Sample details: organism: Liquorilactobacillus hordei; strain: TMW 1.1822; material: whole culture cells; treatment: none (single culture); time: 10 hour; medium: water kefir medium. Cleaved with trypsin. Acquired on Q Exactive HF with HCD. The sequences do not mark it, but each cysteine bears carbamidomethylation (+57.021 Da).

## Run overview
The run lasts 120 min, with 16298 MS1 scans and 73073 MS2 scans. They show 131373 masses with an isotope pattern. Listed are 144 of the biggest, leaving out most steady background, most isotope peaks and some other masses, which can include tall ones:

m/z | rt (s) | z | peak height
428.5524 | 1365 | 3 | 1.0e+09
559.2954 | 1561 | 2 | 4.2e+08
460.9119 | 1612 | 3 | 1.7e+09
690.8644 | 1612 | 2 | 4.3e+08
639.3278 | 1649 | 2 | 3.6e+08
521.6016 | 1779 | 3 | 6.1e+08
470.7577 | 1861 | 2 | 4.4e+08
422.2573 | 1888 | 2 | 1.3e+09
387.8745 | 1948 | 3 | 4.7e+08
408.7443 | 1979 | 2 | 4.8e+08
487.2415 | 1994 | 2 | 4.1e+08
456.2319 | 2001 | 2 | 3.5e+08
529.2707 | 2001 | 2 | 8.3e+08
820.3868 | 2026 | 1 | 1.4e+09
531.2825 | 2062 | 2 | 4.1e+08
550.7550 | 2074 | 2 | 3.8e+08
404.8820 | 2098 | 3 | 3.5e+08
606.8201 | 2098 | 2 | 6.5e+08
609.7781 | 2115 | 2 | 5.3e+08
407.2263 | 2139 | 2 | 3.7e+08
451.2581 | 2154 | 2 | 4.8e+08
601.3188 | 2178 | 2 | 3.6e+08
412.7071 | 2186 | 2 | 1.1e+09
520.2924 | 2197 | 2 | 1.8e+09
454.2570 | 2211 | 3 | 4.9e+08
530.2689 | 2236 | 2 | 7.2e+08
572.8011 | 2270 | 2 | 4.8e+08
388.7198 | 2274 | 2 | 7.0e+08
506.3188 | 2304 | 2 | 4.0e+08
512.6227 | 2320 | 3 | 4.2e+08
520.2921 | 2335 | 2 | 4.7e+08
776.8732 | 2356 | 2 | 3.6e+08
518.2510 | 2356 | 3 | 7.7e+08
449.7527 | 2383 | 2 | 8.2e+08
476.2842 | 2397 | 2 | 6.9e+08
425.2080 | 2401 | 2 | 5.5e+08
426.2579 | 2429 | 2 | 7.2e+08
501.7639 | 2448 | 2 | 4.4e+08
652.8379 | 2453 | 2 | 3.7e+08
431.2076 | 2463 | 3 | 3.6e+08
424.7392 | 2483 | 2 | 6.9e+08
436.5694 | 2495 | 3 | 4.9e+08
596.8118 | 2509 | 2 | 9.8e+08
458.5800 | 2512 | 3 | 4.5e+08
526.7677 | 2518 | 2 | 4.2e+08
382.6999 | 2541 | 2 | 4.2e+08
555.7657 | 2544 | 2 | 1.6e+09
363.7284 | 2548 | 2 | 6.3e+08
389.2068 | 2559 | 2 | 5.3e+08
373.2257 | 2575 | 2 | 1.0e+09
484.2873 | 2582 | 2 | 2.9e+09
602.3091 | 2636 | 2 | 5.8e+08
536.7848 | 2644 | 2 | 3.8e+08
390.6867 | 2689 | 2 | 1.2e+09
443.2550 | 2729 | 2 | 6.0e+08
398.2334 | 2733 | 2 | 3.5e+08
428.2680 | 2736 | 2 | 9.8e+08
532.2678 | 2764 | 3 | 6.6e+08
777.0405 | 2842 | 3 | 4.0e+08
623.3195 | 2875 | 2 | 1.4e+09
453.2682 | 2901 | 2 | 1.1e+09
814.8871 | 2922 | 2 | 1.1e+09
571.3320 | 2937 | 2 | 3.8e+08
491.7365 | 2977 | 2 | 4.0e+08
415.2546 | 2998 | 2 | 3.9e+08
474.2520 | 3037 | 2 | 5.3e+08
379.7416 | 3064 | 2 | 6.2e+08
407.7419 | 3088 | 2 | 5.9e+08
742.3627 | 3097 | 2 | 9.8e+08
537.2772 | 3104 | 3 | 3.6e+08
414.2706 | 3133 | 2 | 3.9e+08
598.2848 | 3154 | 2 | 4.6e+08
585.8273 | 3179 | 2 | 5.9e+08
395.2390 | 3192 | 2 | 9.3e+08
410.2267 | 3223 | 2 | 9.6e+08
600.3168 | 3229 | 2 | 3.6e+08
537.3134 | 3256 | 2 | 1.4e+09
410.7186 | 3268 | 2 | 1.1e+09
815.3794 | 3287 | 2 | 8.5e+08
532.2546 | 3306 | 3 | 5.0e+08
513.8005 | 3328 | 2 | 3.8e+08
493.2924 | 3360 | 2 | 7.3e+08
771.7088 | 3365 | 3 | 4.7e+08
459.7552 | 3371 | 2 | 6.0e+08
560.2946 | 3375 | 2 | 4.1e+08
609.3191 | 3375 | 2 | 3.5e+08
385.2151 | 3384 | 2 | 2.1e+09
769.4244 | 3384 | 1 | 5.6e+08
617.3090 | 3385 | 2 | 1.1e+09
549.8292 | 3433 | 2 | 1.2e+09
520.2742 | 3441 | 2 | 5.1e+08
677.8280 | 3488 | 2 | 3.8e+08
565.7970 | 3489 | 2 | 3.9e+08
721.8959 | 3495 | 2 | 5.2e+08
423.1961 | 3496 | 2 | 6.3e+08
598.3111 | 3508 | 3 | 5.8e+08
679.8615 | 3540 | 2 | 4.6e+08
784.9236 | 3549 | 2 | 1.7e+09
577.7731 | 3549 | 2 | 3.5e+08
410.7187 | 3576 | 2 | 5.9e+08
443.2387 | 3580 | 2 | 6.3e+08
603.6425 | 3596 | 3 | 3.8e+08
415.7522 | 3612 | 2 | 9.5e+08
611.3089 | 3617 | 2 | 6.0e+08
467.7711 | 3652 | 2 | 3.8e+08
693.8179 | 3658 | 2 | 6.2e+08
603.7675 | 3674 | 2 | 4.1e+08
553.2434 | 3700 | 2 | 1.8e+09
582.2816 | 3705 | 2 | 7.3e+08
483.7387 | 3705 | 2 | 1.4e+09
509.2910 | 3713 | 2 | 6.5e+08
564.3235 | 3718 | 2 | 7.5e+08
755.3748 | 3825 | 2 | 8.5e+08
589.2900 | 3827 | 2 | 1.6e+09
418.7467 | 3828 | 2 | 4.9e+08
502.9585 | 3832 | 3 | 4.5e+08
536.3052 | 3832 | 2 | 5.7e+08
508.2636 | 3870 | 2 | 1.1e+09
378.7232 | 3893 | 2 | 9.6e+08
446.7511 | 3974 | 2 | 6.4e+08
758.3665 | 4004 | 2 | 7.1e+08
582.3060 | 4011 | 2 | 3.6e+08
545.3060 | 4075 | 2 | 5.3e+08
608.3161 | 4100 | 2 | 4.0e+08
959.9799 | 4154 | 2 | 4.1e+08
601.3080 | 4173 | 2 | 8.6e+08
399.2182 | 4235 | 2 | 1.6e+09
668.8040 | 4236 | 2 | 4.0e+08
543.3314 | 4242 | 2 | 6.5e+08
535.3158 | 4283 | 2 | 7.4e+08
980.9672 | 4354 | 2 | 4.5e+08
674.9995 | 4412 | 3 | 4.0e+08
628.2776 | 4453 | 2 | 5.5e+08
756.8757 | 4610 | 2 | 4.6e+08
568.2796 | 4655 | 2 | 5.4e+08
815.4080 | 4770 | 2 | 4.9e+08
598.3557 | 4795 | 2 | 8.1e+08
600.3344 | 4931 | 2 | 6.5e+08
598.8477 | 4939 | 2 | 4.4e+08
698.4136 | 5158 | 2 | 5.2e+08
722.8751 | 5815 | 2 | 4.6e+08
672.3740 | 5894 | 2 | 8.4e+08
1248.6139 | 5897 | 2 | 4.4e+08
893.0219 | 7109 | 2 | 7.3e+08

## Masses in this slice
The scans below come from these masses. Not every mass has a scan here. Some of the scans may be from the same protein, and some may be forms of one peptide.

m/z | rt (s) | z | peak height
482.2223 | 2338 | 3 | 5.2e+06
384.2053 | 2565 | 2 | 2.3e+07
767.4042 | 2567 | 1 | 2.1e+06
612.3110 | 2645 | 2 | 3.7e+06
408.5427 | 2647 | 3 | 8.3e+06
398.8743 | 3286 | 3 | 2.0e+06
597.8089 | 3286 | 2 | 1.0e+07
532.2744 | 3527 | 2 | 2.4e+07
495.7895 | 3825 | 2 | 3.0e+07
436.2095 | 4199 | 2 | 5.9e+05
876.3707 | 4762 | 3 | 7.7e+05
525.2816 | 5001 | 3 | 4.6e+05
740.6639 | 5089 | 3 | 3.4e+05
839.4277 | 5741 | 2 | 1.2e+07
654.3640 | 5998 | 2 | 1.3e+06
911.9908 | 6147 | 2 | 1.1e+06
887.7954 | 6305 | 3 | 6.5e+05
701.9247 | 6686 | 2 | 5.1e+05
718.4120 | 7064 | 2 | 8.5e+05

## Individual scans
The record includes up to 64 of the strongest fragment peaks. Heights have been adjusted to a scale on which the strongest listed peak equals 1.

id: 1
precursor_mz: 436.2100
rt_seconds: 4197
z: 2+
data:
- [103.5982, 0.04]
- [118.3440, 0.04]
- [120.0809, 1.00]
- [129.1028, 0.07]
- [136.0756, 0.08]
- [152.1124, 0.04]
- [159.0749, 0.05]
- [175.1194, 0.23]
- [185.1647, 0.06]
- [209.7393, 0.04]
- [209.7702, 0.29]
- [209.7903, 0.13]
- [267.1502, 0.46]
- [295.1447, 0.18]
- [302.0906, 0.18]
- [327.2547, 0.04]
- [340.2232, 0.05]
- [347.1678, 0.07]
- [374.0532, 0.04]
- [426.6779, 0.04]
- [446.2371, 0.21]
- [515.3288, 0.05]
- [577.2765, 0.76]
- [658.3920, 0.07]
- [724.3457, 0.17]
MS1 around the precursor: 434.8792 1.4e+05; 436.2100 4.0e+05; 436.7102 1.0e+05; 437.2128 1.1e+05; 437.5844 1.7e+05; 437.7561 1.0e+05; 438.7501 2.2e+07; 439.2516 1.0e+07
Fragment assignments:
ion	m/z
y1	175.1194
y3	347.1678
y4	446.2371
y5	577.2765
y6	724.3457
b2	295.1447
a2	267.1502
imm(F)	120.0809
Peptide: FFMVGDR, high, 99%
Protein: Fructosamine deglycase (BSQ49_12390, A0A3Q8CL79, Liquorilactobacillus hordei)

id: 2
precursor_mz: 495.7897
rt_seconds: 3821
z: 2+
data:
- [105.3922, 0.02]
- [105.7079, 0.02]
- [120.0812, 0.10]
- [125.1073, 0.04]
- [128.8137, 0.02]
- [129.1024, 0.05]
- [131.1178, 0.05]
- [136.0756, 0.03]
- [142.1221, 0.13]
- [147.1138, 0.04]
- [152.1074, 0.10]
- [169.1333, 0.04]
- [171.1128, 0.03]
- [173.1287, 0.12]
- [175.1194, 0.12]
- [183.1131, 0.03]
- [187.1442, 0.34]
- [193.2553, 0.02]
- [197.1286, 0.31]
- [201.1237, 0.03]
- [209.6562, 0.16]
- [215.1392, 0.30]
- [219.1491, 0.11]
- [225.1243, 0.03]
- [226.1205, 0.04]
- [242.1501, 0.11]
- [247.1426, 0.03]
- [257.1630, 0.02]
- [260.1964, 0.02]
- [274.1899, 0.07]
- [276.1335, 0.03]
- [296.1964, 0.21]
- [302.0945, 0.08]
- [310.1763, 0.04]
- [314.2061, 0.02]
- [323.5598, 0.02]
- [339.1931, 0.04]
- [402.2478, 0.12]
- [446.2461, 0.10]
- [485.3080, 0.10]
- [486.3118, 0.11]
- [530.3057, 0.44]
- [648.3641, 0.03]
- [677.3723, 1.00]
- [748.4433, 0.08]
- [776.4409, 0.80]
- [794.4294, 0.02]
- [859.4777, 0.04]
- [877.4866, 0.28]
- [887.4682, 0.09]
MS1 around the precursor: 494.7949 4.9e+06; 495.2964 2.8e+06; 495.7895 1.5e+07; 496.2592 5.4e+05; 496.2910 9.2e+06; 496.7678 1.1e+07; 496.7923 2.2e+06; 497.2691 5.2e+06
Fragment assignments:
ion	m/z
y1	175.1194
y2	274.1899
y3	402.2478
y4	530.3057
y5	677.3723
y5^2+	339.1931
y6	776.4409
y7	877.4866
b2	215.1392
b3	314.2061
y2-NH3	257.1630
y7-H2O	859.4777
b2-H2O	197.1286
b3-H2O	296.1964
a2	187.1442
int TV-CO	173.1287
int TV-H2O	183.1131
int TV	201.1237
int VF-CO	219.1491
int VF	247.1426
int FQ	276.1335
imm(F)	120.0812
Peptide: LTVFQQVR, high, 99%
Protein: Sodium ABC transporter ATP-binding protein (BSQ49_01305, A0A3Q8CXX4, Liquorilactobacillus hordei)

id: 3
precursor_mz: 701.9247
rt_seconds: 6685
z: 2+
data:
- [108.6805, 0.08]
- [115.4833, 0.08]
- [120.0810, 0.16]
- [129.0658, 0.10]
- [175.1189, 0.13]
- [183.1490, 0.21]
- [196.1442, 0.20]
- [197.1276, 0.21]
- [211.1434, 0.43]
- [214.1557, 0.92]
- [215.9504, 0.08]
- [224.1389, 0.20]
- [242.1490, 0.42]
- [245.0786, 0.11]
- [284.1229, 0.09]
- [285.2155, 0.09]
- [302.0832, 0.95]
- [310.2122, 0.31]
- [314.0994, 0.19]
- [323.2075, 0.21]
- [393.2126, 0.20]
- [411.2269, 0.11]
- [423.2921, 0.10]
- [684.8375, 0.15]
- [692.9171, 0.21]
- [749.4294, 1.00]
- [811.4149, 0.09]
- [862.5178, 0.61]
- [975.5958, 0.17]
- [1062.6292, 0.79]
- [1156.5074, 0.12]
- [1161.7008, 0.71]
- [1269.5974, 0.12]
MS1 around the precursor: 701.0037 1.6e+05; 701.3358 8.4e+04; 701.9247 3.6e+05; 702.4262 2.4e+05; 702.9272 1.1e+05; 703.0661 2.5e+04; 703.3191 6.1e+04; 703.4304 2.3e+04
Fragment assignments:
ion	m/z
y1	175.1189
y6	749.4294
y7	862.5178
y8	975.5958
y9	1062.6292
y10	1161.7008
b2	242.1490
b2-H2O	224.1389
b3-H2O	323.2075
b4-NH3	411.2269
a2	214.1557
precursor-H2O^2+	692.9171
Peptide: QIVSLIGQYILR, high, 99%
Protein: Acyltransferase (BSQ49_05515, A0A3Q8CK81, Liquorilactobacillus hordei)

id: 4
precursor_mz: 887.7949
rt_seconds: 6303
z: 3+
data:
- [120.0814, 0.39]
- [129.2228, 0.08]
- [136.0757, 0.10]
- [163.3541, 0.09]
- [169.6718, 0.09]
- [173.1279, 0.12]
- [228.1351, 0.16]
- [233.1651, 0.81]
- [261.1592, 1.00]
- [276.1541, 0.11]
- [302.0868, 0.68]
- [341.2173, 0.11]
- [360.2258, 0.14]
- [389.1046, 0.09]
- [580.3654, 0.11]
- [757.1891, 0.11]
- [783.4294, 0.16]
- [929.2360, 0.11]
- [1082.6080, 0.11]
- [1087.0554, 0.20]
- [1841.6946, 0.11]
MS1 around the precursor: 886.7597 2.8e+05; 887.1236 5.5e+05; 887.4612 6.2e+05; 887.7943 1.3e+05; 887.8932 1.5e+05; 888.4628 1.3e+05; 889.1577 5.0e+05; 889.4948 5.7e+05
Fragment assignments:
ion	m/z
y2	276.1541
y7	783.4294
y10	1082.6080
b2	261.1592
b3	360.2258
a2	233.1651
imm(F)	120.0814
Peptide: IFVQTEMTQEELQSLVHVTAVEK picked at isotope +2, low, 60% or something else, low, 40%
Protein: Sodium ABC transporter ATP-binding protein (BSQ49_01305, A0A3Q8CXX4, Liquorilactobacillus hordei), if the peptide is right

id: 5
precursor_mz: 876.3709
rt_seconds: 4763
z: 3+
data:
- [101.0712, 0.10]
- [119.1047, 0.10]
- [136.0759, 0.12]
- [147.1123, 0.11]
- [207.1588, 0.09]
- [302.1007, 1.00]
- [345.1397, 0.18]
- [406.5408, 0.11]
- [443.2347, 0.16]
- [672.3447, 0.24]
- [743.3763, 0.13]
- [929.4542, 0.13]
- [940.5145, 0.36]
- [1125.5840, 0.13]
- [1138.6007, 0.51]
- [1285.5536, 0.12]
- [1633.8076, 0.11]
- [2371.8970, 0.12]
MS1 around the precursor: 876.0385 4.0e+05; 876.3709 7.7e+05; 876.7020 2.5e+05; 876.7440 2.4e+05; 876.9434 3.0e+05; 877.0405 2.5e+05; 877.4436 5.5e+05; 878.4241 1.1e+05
Fragment assignments: none made
Peptide: no reliable match

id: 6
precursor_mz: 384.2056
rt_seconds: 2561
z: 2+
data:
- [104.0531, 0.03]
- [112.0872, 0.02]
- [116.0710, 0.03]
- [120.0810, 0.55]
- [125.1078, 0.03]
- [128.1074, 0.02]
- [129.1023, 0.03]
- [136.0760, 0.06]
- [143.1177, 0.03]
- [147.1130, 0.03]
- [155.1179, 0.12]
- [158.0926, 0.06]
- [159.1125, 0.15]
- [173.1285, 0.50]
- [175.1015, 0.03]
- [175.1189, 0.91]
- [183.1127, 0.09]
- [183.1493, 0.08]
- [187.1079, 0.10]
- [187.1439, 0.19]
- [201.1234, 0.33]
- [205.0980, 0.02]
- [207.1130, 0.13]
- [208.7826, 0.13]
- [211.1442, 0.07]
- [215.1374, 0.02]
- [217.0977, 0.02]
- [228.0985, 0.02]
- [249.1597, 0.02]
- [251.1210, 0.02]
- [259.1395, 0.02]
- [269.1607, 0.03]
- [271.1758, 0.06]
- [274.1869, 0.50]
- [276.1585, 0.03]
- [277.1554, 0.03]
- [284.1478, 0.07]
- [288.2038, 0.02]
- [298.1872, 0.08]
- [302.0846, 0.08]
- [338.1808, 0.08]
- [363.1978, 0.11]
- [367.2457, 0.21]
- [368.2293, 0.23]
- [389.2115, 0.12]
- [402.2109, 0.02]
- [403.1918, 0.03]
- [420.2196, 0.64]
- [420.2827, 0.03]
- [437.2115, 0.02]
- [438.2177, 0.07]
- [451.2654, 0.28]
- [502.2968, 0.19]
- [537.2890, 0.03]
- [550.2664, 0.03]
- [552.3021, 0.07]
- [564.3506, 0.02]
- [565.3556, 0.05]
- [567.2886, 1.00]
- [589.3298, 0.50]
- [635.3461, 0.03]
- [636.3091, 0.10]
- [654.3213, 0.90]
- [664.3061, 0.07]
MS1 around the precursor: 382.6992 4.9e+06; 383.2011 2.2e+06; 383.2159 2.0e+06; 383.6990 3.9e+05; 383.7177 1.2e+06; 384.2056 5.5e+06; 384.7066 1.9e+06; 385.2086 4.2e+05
Fragment assignments:
ion	m/z
y1	175.1189
y3	363.1978
y4	420.2196
y5	567.2886
y5^2+	284.1478
y6	654.3213
b2	201.1234
y1-NH3	158.0926
y2-NH3	259.1395
y4-H2O	402.2109
y4-NH3	403.1918
y5-NH3	550.2664
y6-H2O	636.3091
b2-H2O	183.1127
a2	173.1285
int FG	205.0980
imm(R-NH3)	112.0872
imm(F)	120.0810
Peptide: LSFGSTR, high, 99%
Protein: Sodium ABC transporter ATP-binding protein (BSQ49_01305, A0A3Q8CXX4, Liquorilactobacillus hordei)

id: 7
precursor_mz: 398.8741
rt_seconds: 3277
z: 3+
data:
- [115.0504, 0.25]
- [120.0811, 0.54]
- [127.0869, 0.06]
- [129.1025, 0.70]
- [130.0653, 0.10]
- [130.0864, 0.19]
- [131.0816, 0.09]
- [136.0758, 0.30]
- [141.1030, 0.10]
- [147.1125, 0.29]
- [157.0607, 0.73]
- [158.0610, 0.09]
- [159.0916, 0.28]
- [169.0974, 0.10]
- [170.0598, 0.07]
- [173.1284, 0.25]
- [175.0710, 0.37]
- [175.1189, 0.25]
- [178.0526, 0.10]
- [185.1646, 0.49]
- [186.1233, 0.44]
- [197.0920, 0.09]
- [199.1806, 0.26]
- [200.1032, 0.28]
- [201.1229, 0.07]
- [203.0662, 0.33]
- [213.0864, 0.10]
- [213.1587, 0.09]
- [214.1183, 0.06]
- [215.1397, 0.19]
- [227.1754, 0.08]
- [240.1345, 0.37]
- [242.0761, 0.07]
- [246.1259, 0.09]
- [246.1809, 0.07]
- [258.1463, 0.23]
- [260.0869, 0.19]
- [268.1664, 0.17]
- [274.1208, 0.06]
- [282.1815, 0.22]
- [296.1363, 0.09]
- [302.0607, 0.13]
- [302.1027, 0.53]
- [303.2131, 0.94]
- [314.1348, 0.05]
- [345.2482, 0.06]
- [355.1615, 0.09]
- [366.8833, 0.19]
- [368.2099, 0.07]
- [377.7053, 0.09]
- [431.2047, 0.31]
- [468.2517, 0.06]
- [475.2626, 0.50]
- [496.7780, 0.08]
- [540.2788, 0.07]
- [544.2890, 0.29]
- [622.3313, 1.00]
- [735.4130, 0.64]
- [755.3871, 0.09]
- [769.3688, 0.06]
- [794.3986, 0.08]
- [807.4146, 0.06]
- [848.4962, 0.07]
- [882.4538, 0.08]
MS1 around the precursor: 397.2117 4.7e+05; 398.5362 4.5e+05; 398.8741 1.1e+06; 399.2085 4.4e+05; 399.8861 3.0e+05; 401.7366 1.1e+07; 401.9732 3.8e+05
Fragment assignments:
ion	m/z
y1	175.1189
y2	303.2131
y4	475.2626
y5	622.3313
y6	735.4130
y6^2+	368.2099
y7	848.4962
y9^2+	496.7780
b2	203.0662
b3	260.0869
b3-H2O	242.0761
a2	175.0710
int GSI-H2O	240.1345
int GSI	258.1463
imm(F)	120.0811
Peptide: SDGSILFGDKR, high, 99%
Protein: Sodium ABC transporter ATP-binding protein (BSQ49_01305, A0A3Q8CXX4, Liquorilactobacillus hordei)

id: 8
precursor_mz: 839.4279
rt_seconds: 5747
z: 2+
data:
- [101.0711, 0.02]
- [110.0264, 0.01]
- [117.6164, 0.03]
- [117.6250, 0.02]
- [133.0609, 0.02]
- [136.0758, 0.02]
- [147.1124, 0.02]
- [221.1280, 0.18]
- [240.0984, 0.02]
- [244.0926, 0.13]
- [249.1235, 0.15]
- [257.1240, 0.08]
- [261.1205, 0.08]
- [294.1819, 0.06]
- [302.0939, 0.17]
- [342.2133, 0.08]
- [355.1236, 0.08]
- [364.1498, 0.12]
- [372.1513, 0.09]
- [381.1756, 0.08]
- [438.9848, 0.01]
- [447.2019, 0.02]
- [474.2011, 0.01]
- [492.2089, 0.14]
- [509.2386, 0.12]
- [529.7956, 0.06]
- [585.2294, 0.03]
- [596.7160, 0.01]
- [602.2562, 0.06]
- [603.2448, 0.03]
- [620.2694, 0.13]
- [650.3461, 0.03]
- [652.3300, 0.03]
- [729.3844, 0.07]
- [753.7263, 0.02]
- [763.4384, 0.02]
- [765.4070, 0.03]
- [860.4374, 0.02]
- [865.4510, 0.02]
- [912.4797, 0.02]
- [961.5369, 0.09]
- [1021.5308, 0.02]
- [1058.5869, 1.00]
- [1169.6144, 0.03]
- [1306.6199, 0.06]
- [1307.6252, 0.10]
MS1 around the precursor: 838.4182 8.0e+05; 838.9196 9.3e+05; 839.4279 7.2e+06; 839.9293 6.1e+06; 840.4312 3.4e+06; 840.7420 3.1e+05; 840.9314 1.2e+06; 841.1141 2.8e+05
Fragment assignments:
ion	m/z
y1	147.1124
y2	294.1819
y5	650.3461
y6	763.4384
y8	961.5369
y9	1058.5869
y9^2+	529.7956
b2	249.1235
b3	364.1498
b4	492.2089
b5	620.2694
y10-NH3	1169.6144
b4-H2O	474.2011
b5-H2O	602.2562
b5-NH3	603.2448
a2	221.1280
int DQ	244.0926
int QQ	257.1240
int DQQ	372.1513
int PPTLNE	652.3300
imm(Q)	101.0711
Peptide: TFDQQPPTLNEIFK, high, 99%
Protein: Sodium ABC transporter ATP-binding protein (BSQ49_01305, A0A3Q8CXX4, Liquorilactobacillus hordei)

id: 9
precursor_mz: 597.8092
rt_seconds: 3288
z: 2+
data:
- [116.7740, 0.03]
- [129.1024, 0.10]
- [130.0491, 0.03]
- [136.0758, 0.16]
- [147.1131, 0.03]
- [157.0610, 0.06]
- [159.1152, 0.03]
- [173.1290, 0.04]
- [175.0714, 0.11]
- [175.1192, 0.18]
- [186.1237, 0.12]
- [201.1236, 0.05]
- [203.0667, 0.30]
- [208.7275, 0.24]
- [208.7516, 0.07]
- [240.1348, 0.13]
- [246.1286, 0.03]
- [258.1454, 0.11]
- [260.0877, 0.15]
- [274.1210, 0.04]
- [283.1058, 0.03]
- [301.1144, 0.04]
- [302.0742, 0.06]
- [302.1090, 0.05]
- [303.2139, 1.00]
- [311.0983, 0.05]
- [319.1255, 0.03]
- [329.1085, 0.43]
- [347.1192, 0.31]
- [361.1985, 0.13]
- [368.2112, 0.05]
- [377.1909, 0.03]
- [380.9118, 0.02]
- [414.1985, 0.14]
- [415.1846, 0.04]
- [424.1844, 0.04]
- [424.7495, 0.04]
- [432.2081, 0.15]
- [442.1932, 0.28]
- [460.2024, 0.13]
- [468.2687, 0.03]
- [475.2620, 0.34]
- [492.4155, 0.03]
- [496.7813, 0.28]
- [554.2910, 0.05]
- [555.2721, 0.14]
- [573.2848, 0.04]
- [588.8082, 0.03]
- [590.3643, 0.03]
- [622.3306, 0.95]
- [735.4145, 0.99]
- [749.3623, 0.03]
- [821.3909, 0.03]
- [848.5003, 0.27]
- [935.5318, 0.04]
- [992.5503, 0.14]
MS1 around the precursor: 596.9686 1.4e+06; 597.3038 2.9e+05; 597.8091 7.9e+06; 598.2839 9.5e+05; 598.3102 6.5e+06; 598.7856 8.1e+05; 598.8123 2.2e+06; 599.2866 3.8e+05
Same neutral mass as scan 7, at another charge and at about the same time. Recurring here: that scan's y1, y2, y4, y5, y6, y6^2+, y7 and y9^2+.
Fragment assignments:
ion	m/z
y1	175.1192
y2	303.2139
y4	475.2620
y5	622.3306
y6	735.4145
y6^2+	368.2112
y7	848.5003
y7^2+	424.7495
y8	935.5318
y8^2+	468.2687
y9	992.5503
y9^2+	496.7813
y10^2+	554.2910
b2	203.0667
b3	260.0877
b4	347.1192
b5	460.2024
b6	573.2848
b4-H2O	329.1085
b5-H2O	442.1932
b6-H2O	555.2721
a2	175.0714
a4	319.1255
a5	432.2081
precursor-H2O^2+	588.8082
int SI-CO	173.1290
int SI	201.1236
int GSI-H2O	240.1348
int GSI	258.1454
Peptide: SDGSILFGDKR, high, 99%
Protein: Sodium ABC transporter ATP-binding protein (BSQ49_01305, A0A3Q8CXX4, Liquorilactobacillus hordei)

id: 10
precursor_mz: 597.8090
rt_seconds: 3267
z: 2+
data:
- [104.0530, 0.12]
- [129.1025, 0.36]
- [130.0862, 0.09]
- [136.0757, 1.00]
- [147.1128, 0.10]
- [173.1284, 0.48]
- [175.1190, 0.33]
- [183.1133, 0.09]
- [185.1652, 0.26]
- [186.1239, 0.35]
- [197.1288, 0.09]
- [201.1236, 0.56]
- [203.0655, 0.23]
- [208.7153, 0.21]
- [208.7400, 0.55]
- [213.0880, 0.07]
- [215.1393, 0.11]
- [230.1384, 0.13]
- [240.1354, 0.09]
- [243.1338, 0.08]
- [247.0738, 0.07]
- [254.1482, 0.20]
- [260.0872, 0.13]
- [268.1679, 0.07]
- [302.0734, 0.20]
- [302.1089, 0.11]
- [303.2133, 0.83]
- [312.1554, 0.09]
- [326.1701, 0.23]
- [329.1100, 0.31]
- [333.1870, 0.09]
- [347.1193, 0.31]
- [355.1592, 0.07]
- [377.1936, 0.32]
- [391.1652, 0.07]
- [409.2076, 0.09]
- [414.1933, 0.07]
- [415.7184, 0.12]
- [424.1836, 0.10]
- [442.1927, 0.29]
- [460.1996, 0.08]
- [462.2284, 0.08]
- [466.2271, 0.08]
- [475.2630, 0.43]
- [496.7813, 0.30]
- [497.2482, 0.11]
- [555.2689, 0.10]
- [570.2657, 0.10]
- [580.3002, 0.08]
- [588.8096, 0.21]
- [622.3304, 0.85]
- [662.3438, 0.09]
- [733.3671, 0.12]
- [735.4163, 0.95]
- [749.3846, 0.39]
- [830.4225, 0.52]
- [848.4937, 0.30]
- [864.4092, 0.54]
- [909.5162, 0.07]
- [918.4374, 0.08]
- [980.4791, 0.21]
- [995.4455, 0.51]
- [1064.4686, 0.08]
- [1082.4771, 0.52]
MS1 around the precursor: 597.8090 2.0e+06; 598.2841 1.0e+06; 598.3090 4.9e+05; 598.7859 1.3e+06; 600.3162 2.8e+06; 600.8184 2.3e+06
Same precursor as scan 9 and at about the same time. Shared peaks include that scan's b5, y1, y2, y4, y5, y6, y7 and y9^2+.
Fragment assignments:
ion	m/z
y1	175.1190
y2	303.2133
y4	475.2630
y5	622.3304
y6	735.4163
y7	848.4937
y9^2+	496.7813
b2	203.0655
b3	260.0872
b4	347.1193
b5	460.1996
b4-H2O	329.1100
b5-H2O	442.1927
b6-H2O	555.2689
precursor-H2O^2+	588.8096
Peptide: SDGSILFGDKR, high, 99%
Protein: Sodium ABC transporter ATP-binding protein (BSQ49_01305, A0A3Q8CXX4, Liquorilactobacillus hordei)

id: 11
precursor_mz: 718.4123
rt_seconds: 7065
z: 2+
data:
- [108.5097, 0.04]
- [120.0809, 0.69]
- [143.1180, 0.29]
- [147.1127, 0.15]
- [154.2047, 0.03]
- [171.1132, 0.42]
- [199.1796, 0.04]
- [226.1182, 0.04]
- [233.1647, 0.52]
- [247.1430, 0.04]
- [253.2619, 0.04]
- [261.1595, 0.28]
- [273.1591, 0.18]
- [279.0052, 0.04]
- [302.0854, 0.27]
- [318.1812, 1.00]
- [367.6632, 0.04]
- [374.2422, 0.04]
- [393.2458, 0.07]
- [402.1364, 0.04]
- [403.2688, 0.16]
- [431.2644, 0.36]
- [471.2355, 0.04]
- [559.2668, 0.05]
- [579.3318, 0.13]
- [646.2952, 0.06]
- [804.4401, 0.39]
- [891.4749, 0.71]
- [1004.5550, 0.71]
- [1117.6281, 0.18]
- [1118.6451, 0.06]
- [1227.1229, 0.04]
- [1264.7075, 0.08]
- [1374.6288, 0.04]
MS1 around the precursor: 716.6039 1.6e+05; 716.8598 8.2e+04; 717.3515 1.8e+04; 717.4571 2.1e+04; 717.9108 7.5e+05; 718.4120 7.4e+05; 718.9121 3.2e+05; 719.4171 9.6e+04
Fragment assignments:
ion	m/z
y1	147.1127
y3	393.2458
y4	579.3318
y6	804.4401
y7	891.4749
y8	1004.5550
y10	1264.7075
b2	171.1132
b3	318.1812
b4	431.2644
a2	143.1180
a4	403.2688
int PQ	226.1182
int FI-CO	233.1647
int VF	247.1430
int FI	261.1595
int FII	374.2422
int PQWF	559.2668
imm(F)	120.0809
Peptide: AVFIISPQWFVK picked at isotope +1, fairly high, 90%
Protein: Protein DltD (BSQ49_03775, A0A3S6QSX0, Liquorilactobacillus hordei)

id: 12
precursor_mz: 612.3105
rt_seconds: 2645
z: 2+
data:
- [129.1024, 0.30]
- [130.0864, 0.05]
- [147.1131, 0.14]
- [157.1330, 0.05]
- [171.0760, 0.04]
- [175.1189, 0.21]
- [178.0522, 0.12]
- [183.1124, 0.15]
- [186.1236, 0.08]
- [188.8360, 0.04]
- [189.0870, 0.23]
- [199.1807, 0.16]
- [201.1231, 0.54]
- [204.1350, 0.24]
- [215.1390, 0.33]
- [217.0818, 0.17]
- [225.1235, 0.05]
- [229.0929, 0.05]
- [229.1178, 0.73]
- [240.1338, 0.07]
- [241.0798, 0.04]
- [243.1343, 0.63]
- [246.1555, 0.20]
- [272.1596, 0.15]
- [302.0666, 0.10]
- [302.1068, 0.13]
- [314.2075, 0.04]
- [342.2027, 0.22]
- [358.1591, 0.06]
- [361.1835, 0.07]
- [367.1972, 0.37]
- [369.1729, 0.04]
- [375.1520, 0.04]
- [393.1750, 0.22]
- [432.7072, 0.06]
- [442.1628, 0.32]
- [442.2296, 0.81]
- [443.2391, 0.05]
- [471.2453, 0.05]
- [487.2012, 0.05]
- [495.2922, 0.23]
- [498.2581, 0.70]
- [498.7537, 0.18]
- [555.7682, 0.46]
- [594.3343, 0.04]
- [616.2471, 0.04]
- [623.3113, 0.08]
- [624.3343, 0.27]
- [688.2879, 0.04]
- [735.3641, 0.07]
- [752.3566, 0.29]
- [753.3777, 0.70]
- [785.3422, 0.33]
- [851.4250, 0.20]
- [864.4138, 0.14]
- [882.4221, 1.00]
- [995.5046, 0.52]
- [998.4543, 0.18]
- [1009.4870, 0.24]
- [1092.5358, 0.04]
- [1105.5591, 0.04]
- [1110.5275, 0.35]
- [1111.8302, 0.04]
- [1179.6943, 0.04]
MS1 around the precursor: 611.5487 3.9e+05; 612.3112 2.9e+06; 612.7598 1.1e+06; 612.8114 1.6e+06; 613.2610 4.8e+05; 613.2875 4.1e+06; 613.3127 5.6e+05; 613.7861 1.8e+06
Fragment assignments:
ion	m/z
y1	147.1131
y2	204.1350
y3	367.1972
y4	495.2922
y5	624.3343
y6	753.3777
y7	882.4221
y8	995.5046
y8^2+	498.2581
y9	1110.5275
y9^2+	555.7682
b2	229.1178
b3	342.2027
b4	471.2453
y1-H2O	129.1024
y1-NH3	130.0864
y2-H2O	186.1236
y6-H2O	735.3641
y7-H2O	864.4138
y7-H2O^2+	432.7072
a2	201.1231
a3	314.2075
int IE-CO	215.1390
int IE-H2O	225.1235
int IE	243.1343
int DIE	358.1591
int DIEE	487.2012
Peptide: LDIEEEKYGK, high, 99%
Protein: Sodium ABC transporter ATP-binding protein (BSQ49_01305, A0A3Q8CXX4, Liquorilactobacillus hordei)
Likely also present: SEGTVEYVDAR, charge 2, m/z 613.29; its peaks: y1 175.1189, b2 217.0818, y2 246.1555, y3 361.1835, b4 375.1520, y5 623.3113, y6 752.3566, y7 851.4250

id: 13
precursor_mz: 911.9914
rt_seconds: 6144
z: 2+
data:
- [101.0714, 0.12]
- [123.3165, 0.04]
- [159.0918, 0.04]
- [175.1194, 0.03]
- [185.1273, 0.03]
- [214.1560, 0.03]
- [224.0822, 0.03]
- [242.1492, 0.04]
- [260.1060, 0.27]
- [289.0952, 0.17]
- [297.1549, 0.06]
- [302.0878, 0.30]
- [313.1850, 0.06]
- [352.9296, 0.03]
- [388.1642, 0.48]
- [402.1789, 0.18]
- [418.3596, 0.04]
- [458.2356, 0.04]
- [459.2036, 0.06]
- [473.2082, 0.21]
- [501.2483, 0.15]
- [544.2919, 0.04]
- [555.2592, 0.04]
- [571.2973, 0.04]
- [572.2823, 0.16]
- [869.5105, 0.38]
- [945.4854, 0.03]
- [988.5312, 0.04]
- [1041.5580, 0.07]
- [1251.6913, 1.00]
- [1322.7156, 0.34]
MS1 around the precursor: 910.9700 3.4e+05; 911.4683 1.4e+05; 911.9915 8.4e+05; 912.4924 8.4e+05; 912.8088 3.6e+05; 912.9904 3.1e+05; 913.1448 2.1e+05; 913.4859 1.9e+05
Fragment assignments:
ion	m/z
y1	175.1194
y7	869.5105
y9	1041.5580
y11	1251.6913
y12	1322.7156
b2	260.1060
b3	388.1642
b4	501.2483
b5	572.2823
b5-NH3	555.2592
a5	544.2919
int IA	185.1273
int QI-CO	214.1560
int QI	242.1492
int CQ	289.0952
int QIA	313.1850
int CQI	402.1789
imm(Q)	101.0714
Peptide: VCQIAPLGDPIEIELR, fairly high, 90%
Protein: Ferrous iron transport protein A (BSQ49_08550, A0A3Q8CDW0, Liquorilactobacillus hordei)

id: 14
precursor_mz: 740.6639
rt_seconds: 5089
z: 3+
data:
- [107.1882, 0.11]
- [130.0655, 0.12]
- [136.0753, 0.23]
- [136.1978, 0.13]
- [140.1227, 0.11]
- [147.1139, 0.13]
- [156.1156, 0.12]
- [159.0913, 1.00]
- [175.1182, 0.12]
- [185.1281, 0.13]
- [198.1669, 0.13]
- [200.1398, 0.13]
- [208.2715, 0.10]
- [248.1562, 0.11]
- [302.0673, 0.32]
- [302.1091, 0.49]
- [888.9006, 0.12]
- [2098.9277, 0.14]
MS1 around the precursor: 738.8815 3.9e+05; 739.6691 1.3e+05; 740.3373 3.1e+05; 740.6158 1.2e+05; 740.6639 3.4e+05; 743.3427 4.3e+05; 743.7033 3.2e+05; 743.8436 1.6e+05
Fragment assignments: none made
Peptide: none found

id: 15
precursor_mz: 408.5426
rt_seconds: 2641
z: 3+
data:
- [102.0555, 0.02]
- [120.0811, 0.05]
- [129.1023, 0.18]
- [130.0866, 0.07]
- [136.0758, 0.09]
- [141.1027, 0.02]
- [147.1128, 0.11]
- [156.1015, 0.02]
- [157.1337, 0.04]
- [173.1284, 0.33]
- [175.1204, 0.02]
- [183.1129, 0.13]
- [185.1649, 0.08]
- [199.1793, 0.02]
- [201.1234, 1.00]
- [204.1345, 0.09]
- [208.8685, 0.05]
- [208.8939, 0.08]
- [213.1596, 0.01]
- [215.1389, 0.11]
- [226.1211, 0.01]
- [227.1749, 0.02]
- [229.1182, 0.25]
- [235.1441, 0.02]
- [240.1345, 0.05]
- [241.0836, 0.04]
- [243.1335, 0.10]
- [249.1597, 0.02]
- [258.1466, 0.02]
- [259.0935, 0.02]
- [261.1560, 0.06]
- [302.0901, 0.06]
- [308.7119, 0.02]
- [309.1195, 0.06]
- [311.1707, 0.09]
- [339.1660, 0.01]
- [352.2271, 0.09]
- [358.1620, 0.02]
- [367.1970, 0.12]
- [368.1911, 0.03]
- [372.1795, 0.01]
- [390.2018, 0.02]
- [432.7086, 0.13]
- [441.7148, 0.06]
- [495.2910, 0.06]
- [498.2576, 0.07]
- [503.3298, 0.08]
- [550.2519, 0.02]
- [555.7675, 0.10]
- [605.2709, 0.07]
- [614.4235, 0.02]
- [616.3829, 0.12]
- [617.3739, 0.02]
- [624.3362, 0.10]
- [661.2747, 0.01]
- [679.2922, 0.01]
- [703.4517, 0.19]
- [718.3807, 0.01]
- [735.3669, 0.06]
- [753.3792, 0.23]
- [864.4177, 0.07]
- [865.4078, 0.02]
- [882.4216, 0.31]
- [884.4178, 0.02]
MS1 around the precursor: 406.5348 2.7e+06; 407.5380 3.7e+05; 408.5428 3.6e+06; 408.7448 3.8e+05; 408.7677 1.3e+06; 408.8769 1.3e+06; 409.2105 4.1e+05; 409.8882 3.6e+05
Same neutral mass as scan 12, at another charge and at about the same time. Shared peaks include scan 12's y2, y3, y4, y5, y6, y7, y8^2+ and y9^2+.
Fragment assignments:
ion	m/z
y1	147.1128
y2	204.1345
y3	367.1970
y4	495.2910
y5	624.3362
y6	753.3792
y7	882.4216
y7^2+	441.7148
y8^2+	498.2576
y9^2+	555.7675
b2	229.1182
y1-H2O	129.1023
y1-NH3	130.0866
y6-H2O	735.3669
y6-H2O^2+	368.1911
y7-H2O	864.4177
y7-H2O^2+	432.7086
a2	201.1234
int IE-CO	215.1389
int EK-H2O	240.1345
int EE-H2O	241.0836
int IE	243.1335
int EK	258.1466
int EE	259.0935
int DIE	358.1620
int IEE	372.1795
int EEKY	550.2519
imm(E)	102.0555
imm(Y)	136.0758
Peptide: LDIEEEKYGK, high, 99%
Protein: Sodium ABC transporter ATP-binding protein (BSQ49_01305, A0A3Q8CXX4, Liquorilactobacillus hordei)

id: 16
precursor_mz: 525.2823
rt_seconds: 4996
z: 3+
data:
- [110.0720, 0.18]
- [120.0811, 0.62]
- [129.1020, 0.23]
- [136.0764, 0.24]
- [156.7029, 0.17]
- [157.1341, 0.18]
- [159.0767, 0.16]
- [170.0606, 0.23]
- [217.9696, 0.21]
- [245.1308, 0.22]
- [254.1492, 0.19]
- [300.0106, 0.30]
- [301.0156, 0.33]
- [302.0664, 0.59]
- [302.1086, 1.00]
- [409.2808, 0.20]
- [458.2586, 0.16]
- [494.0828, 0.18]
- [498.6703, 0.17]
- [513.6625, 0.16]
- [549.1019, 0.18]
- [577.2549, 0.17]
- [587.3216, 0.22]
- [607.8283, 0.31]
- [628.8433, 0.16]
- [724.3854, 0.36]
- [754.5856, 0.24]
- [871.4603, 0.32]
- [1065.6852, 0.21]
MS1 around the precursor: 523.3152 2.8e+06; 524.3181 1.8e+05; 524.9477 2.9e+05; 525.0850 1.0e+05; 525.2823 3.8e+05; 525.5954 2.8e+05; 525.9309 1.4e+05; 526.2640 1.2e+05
Fragment assignments:
ion	m/z
y5	587.3216
y6	724.3854
y7	871.4603
y10^2+	607.8283
b2	159.0767
b3-H2O	254.1492
imm(H)	110.0720
imm(F)	120.0811
Peptide: GTLSPFVFHAINNR picked at isotope +1, fairly high, 90%
Protein: Fructosamine deglycase (BSQ49_12390, A0A3Q8CL79, Liquorilactobacillus hordei)

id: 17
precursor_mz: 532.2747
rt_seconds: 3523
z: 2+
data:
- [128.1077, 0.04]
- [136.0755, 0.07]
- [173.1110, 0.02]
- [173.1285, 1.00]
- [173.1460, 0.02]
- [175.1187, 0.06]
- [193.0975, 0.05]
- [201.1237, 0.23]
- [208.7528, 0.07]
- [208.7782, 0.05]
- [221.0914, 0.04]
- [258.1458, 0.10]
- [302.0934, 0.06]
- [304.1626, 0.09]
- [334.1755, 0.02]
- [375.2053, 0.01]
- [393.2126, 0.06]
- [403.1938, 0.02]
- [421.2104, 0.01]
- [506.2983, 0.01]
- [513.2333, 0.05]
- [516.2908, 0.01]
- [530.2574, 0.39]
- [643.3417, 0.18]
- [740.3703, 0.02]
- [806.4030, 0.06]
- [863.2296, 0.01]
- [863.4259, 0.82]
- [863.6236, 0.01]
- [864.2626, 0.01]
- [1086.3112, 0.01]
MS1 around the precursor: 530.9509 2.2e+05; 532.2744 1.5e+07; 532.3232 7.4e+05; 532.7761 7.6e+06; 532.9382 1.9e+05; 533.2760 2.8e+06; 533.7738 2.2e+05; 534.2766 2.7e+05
Fragment assignments:
ion	m/z
y1	175.1187
y2	304.1626
y4	530.2574
y5	643.3417
y6	806.4030
y7	863.4259
b2	201.1237
b3	258.1458
b4	421.2104
y4-NH3	513.2333
b4-H2O	403.1938
a2	173.1285
a4	393.2126
int GY-CO	193.0975
int GY	221.0914
int IGY	334.1755
imm(Y)	136.0755
Peptide: SIGYLPEER, high, 99%
Protein: Sodium ABC transporter ATP-binding protein (BSQ49_01305, A0A3Q8CXX4, Liquorilactobacillus hordei)

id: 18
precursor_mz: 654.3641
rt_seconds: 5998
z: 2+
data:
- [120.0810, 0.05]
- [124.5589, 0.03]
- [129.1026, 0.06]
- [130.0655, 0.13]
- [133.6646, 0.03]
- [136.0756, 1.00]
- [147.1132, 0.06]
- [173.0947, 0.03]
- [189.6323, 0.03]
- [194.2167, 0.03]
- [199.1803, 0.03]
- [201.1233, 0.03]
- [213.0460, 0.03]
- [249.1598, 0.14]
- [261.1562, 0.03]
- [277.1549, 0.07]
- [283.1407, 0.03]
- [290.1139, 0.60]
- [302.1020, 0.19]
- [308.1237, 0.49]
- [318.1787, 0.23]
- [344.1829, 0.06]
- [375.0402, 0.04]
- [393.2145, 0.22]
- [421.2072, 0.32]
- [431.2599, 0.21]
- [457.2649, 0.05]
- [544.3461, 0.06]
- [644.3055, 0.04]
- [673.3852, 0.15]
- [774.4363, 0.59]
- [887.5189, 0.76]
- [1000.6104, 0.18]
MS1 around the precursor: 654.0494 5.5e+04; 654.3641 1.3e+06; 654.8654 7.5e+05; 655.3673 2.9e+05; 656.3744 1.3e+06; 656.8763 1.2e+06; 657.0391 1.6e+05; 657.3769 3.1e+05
Fragment assignments:
ion	m/z
y1	147.1132
y2	261.1562
y3	318.1787
y4	431.2599
y5	544.3461
y6	673.3852
y7	774.4363
y8	887.5189
y9	1000.6104
b3	308.1237
b4	421.2072
y1-H2O	129.1026
b3-H2O	290.1139
a4	393.2145
int YI-CO	249.1598
int YI	277.1549
int ITE	344.1829
int IITE	457.2649
imm(Y)	136.0756
Peptide: GSYIITEILGNK, high, 99%
Protein: Ferrous iron transport protein A (BSQ49_08550, A0A3Q8CDW0, Liquorilactobacillus hordei)

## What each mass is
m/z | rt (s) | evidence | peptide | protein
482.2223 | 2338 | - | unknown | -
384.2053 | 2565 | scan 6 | LSFGSTR | Sodium ABC transporter ATP-binding protein (A0A3Q8CXX4)
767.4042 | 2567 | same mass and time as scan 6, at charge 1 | LSFGSTR | Sodium ABC transporter ATP-binding protein (A0A3Q8CXX4)
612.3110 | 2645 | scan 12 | LDIEEEKYGK | Sodium ABC transporter ATP-binding protein (A0A3Q8CXX4)
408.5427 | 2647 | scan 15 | LDIEEEKYGK | Sodium ABC transporter ATP-binding protein (A0A3Q8CXX4)
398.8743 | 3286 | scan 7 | SDGSILFGDKR | Sodium ABC transporter ATP-binding protein (A0A3Q8CXX4)
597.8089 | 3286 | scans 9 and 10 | SDGSILFGDKR | Sodium ABC transporter ATP-binding protein (A0A3Q8CXX4)
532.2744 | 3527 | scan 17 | SIGYLPEER | Sodium ABC transporter ATP-binding protein (A0A3Q8CXX4)
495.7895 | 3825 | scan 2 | LTVFQQVR | Sodium ABC transporter ATP-binding protein (A0A3Q8CXX4)
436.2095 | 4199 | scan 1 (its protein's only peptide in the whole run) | FFMVGDR | Fructosamine deglycase (A0A3Q8CL79) (rests on one peptide)
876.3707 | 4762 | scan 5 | unknown | -
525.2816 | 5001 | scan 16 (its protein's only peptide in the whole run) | GTLSPFVFHAINNR picked at isotope +1 | Fructosamine deglycase (A0A3Q8CL79) (rests on one peptide)
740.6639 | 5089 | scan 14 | unknown | -
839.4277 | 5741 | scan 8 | TFDQQPPTLNEIFK | Sodium ABC transporter ATP-binding protein (A0A3Q8CXX4)
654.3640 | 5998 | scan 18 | GSYIITEILGNK | Ferrous iron transport protein A (A0A3Q8CDW0)
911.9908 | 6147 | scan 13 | VCQIAPLGDPIEIELR | Ferrous iron transport protein A (A0A3Q8CDW0)
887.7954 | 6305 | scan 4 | IFVQTEMTQEELQSLVHVTAVEK picked at isotope +2 (uncertain) | Sodium ABC transporter ATP-binding protein (A0A3Q8CXX4), if the peptide is right
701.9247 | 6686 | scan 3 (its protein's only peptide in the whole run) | QIVSLIGQYILR | Acyltransferase (A0A3Q8CK81) (rests on one peptide)
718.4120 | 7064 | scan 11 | AVFIISPQWFVK picked at isotope +1 | Protein DltD (A0A3S6QSX0)

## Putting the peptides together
- Scans 1 and 16: 2 peptides of Fructosamine deglycase (BSQ49_12390, A0A3Q8CL79, Liquorilactobacillus hordei). These scans cover residues 142-148 and 294-307 of its 331 residues.
- Scans 2, 6, 7, 8, 9, 10, 12, 15 and 17: 6 peptides of Sodium ABC transporter ATP-binding protein (BSQ49_01305, A0A3Q8CXX4, Liquorilactobacillus hordei). These scans cover residues 53-63, 71-79, 85-92, 217-223, 254-263 and 277-290 of its 295 residues. Scan 4 may belong here too.
- Scans 13 and 18: 2 peptides of Ferrous iron transport protein A (BSQ49_08550, A0A3Q8CDW0, Liquorilactobacillus hordei). These scans cover residues 11-22 and 122-137 of its 158 residues.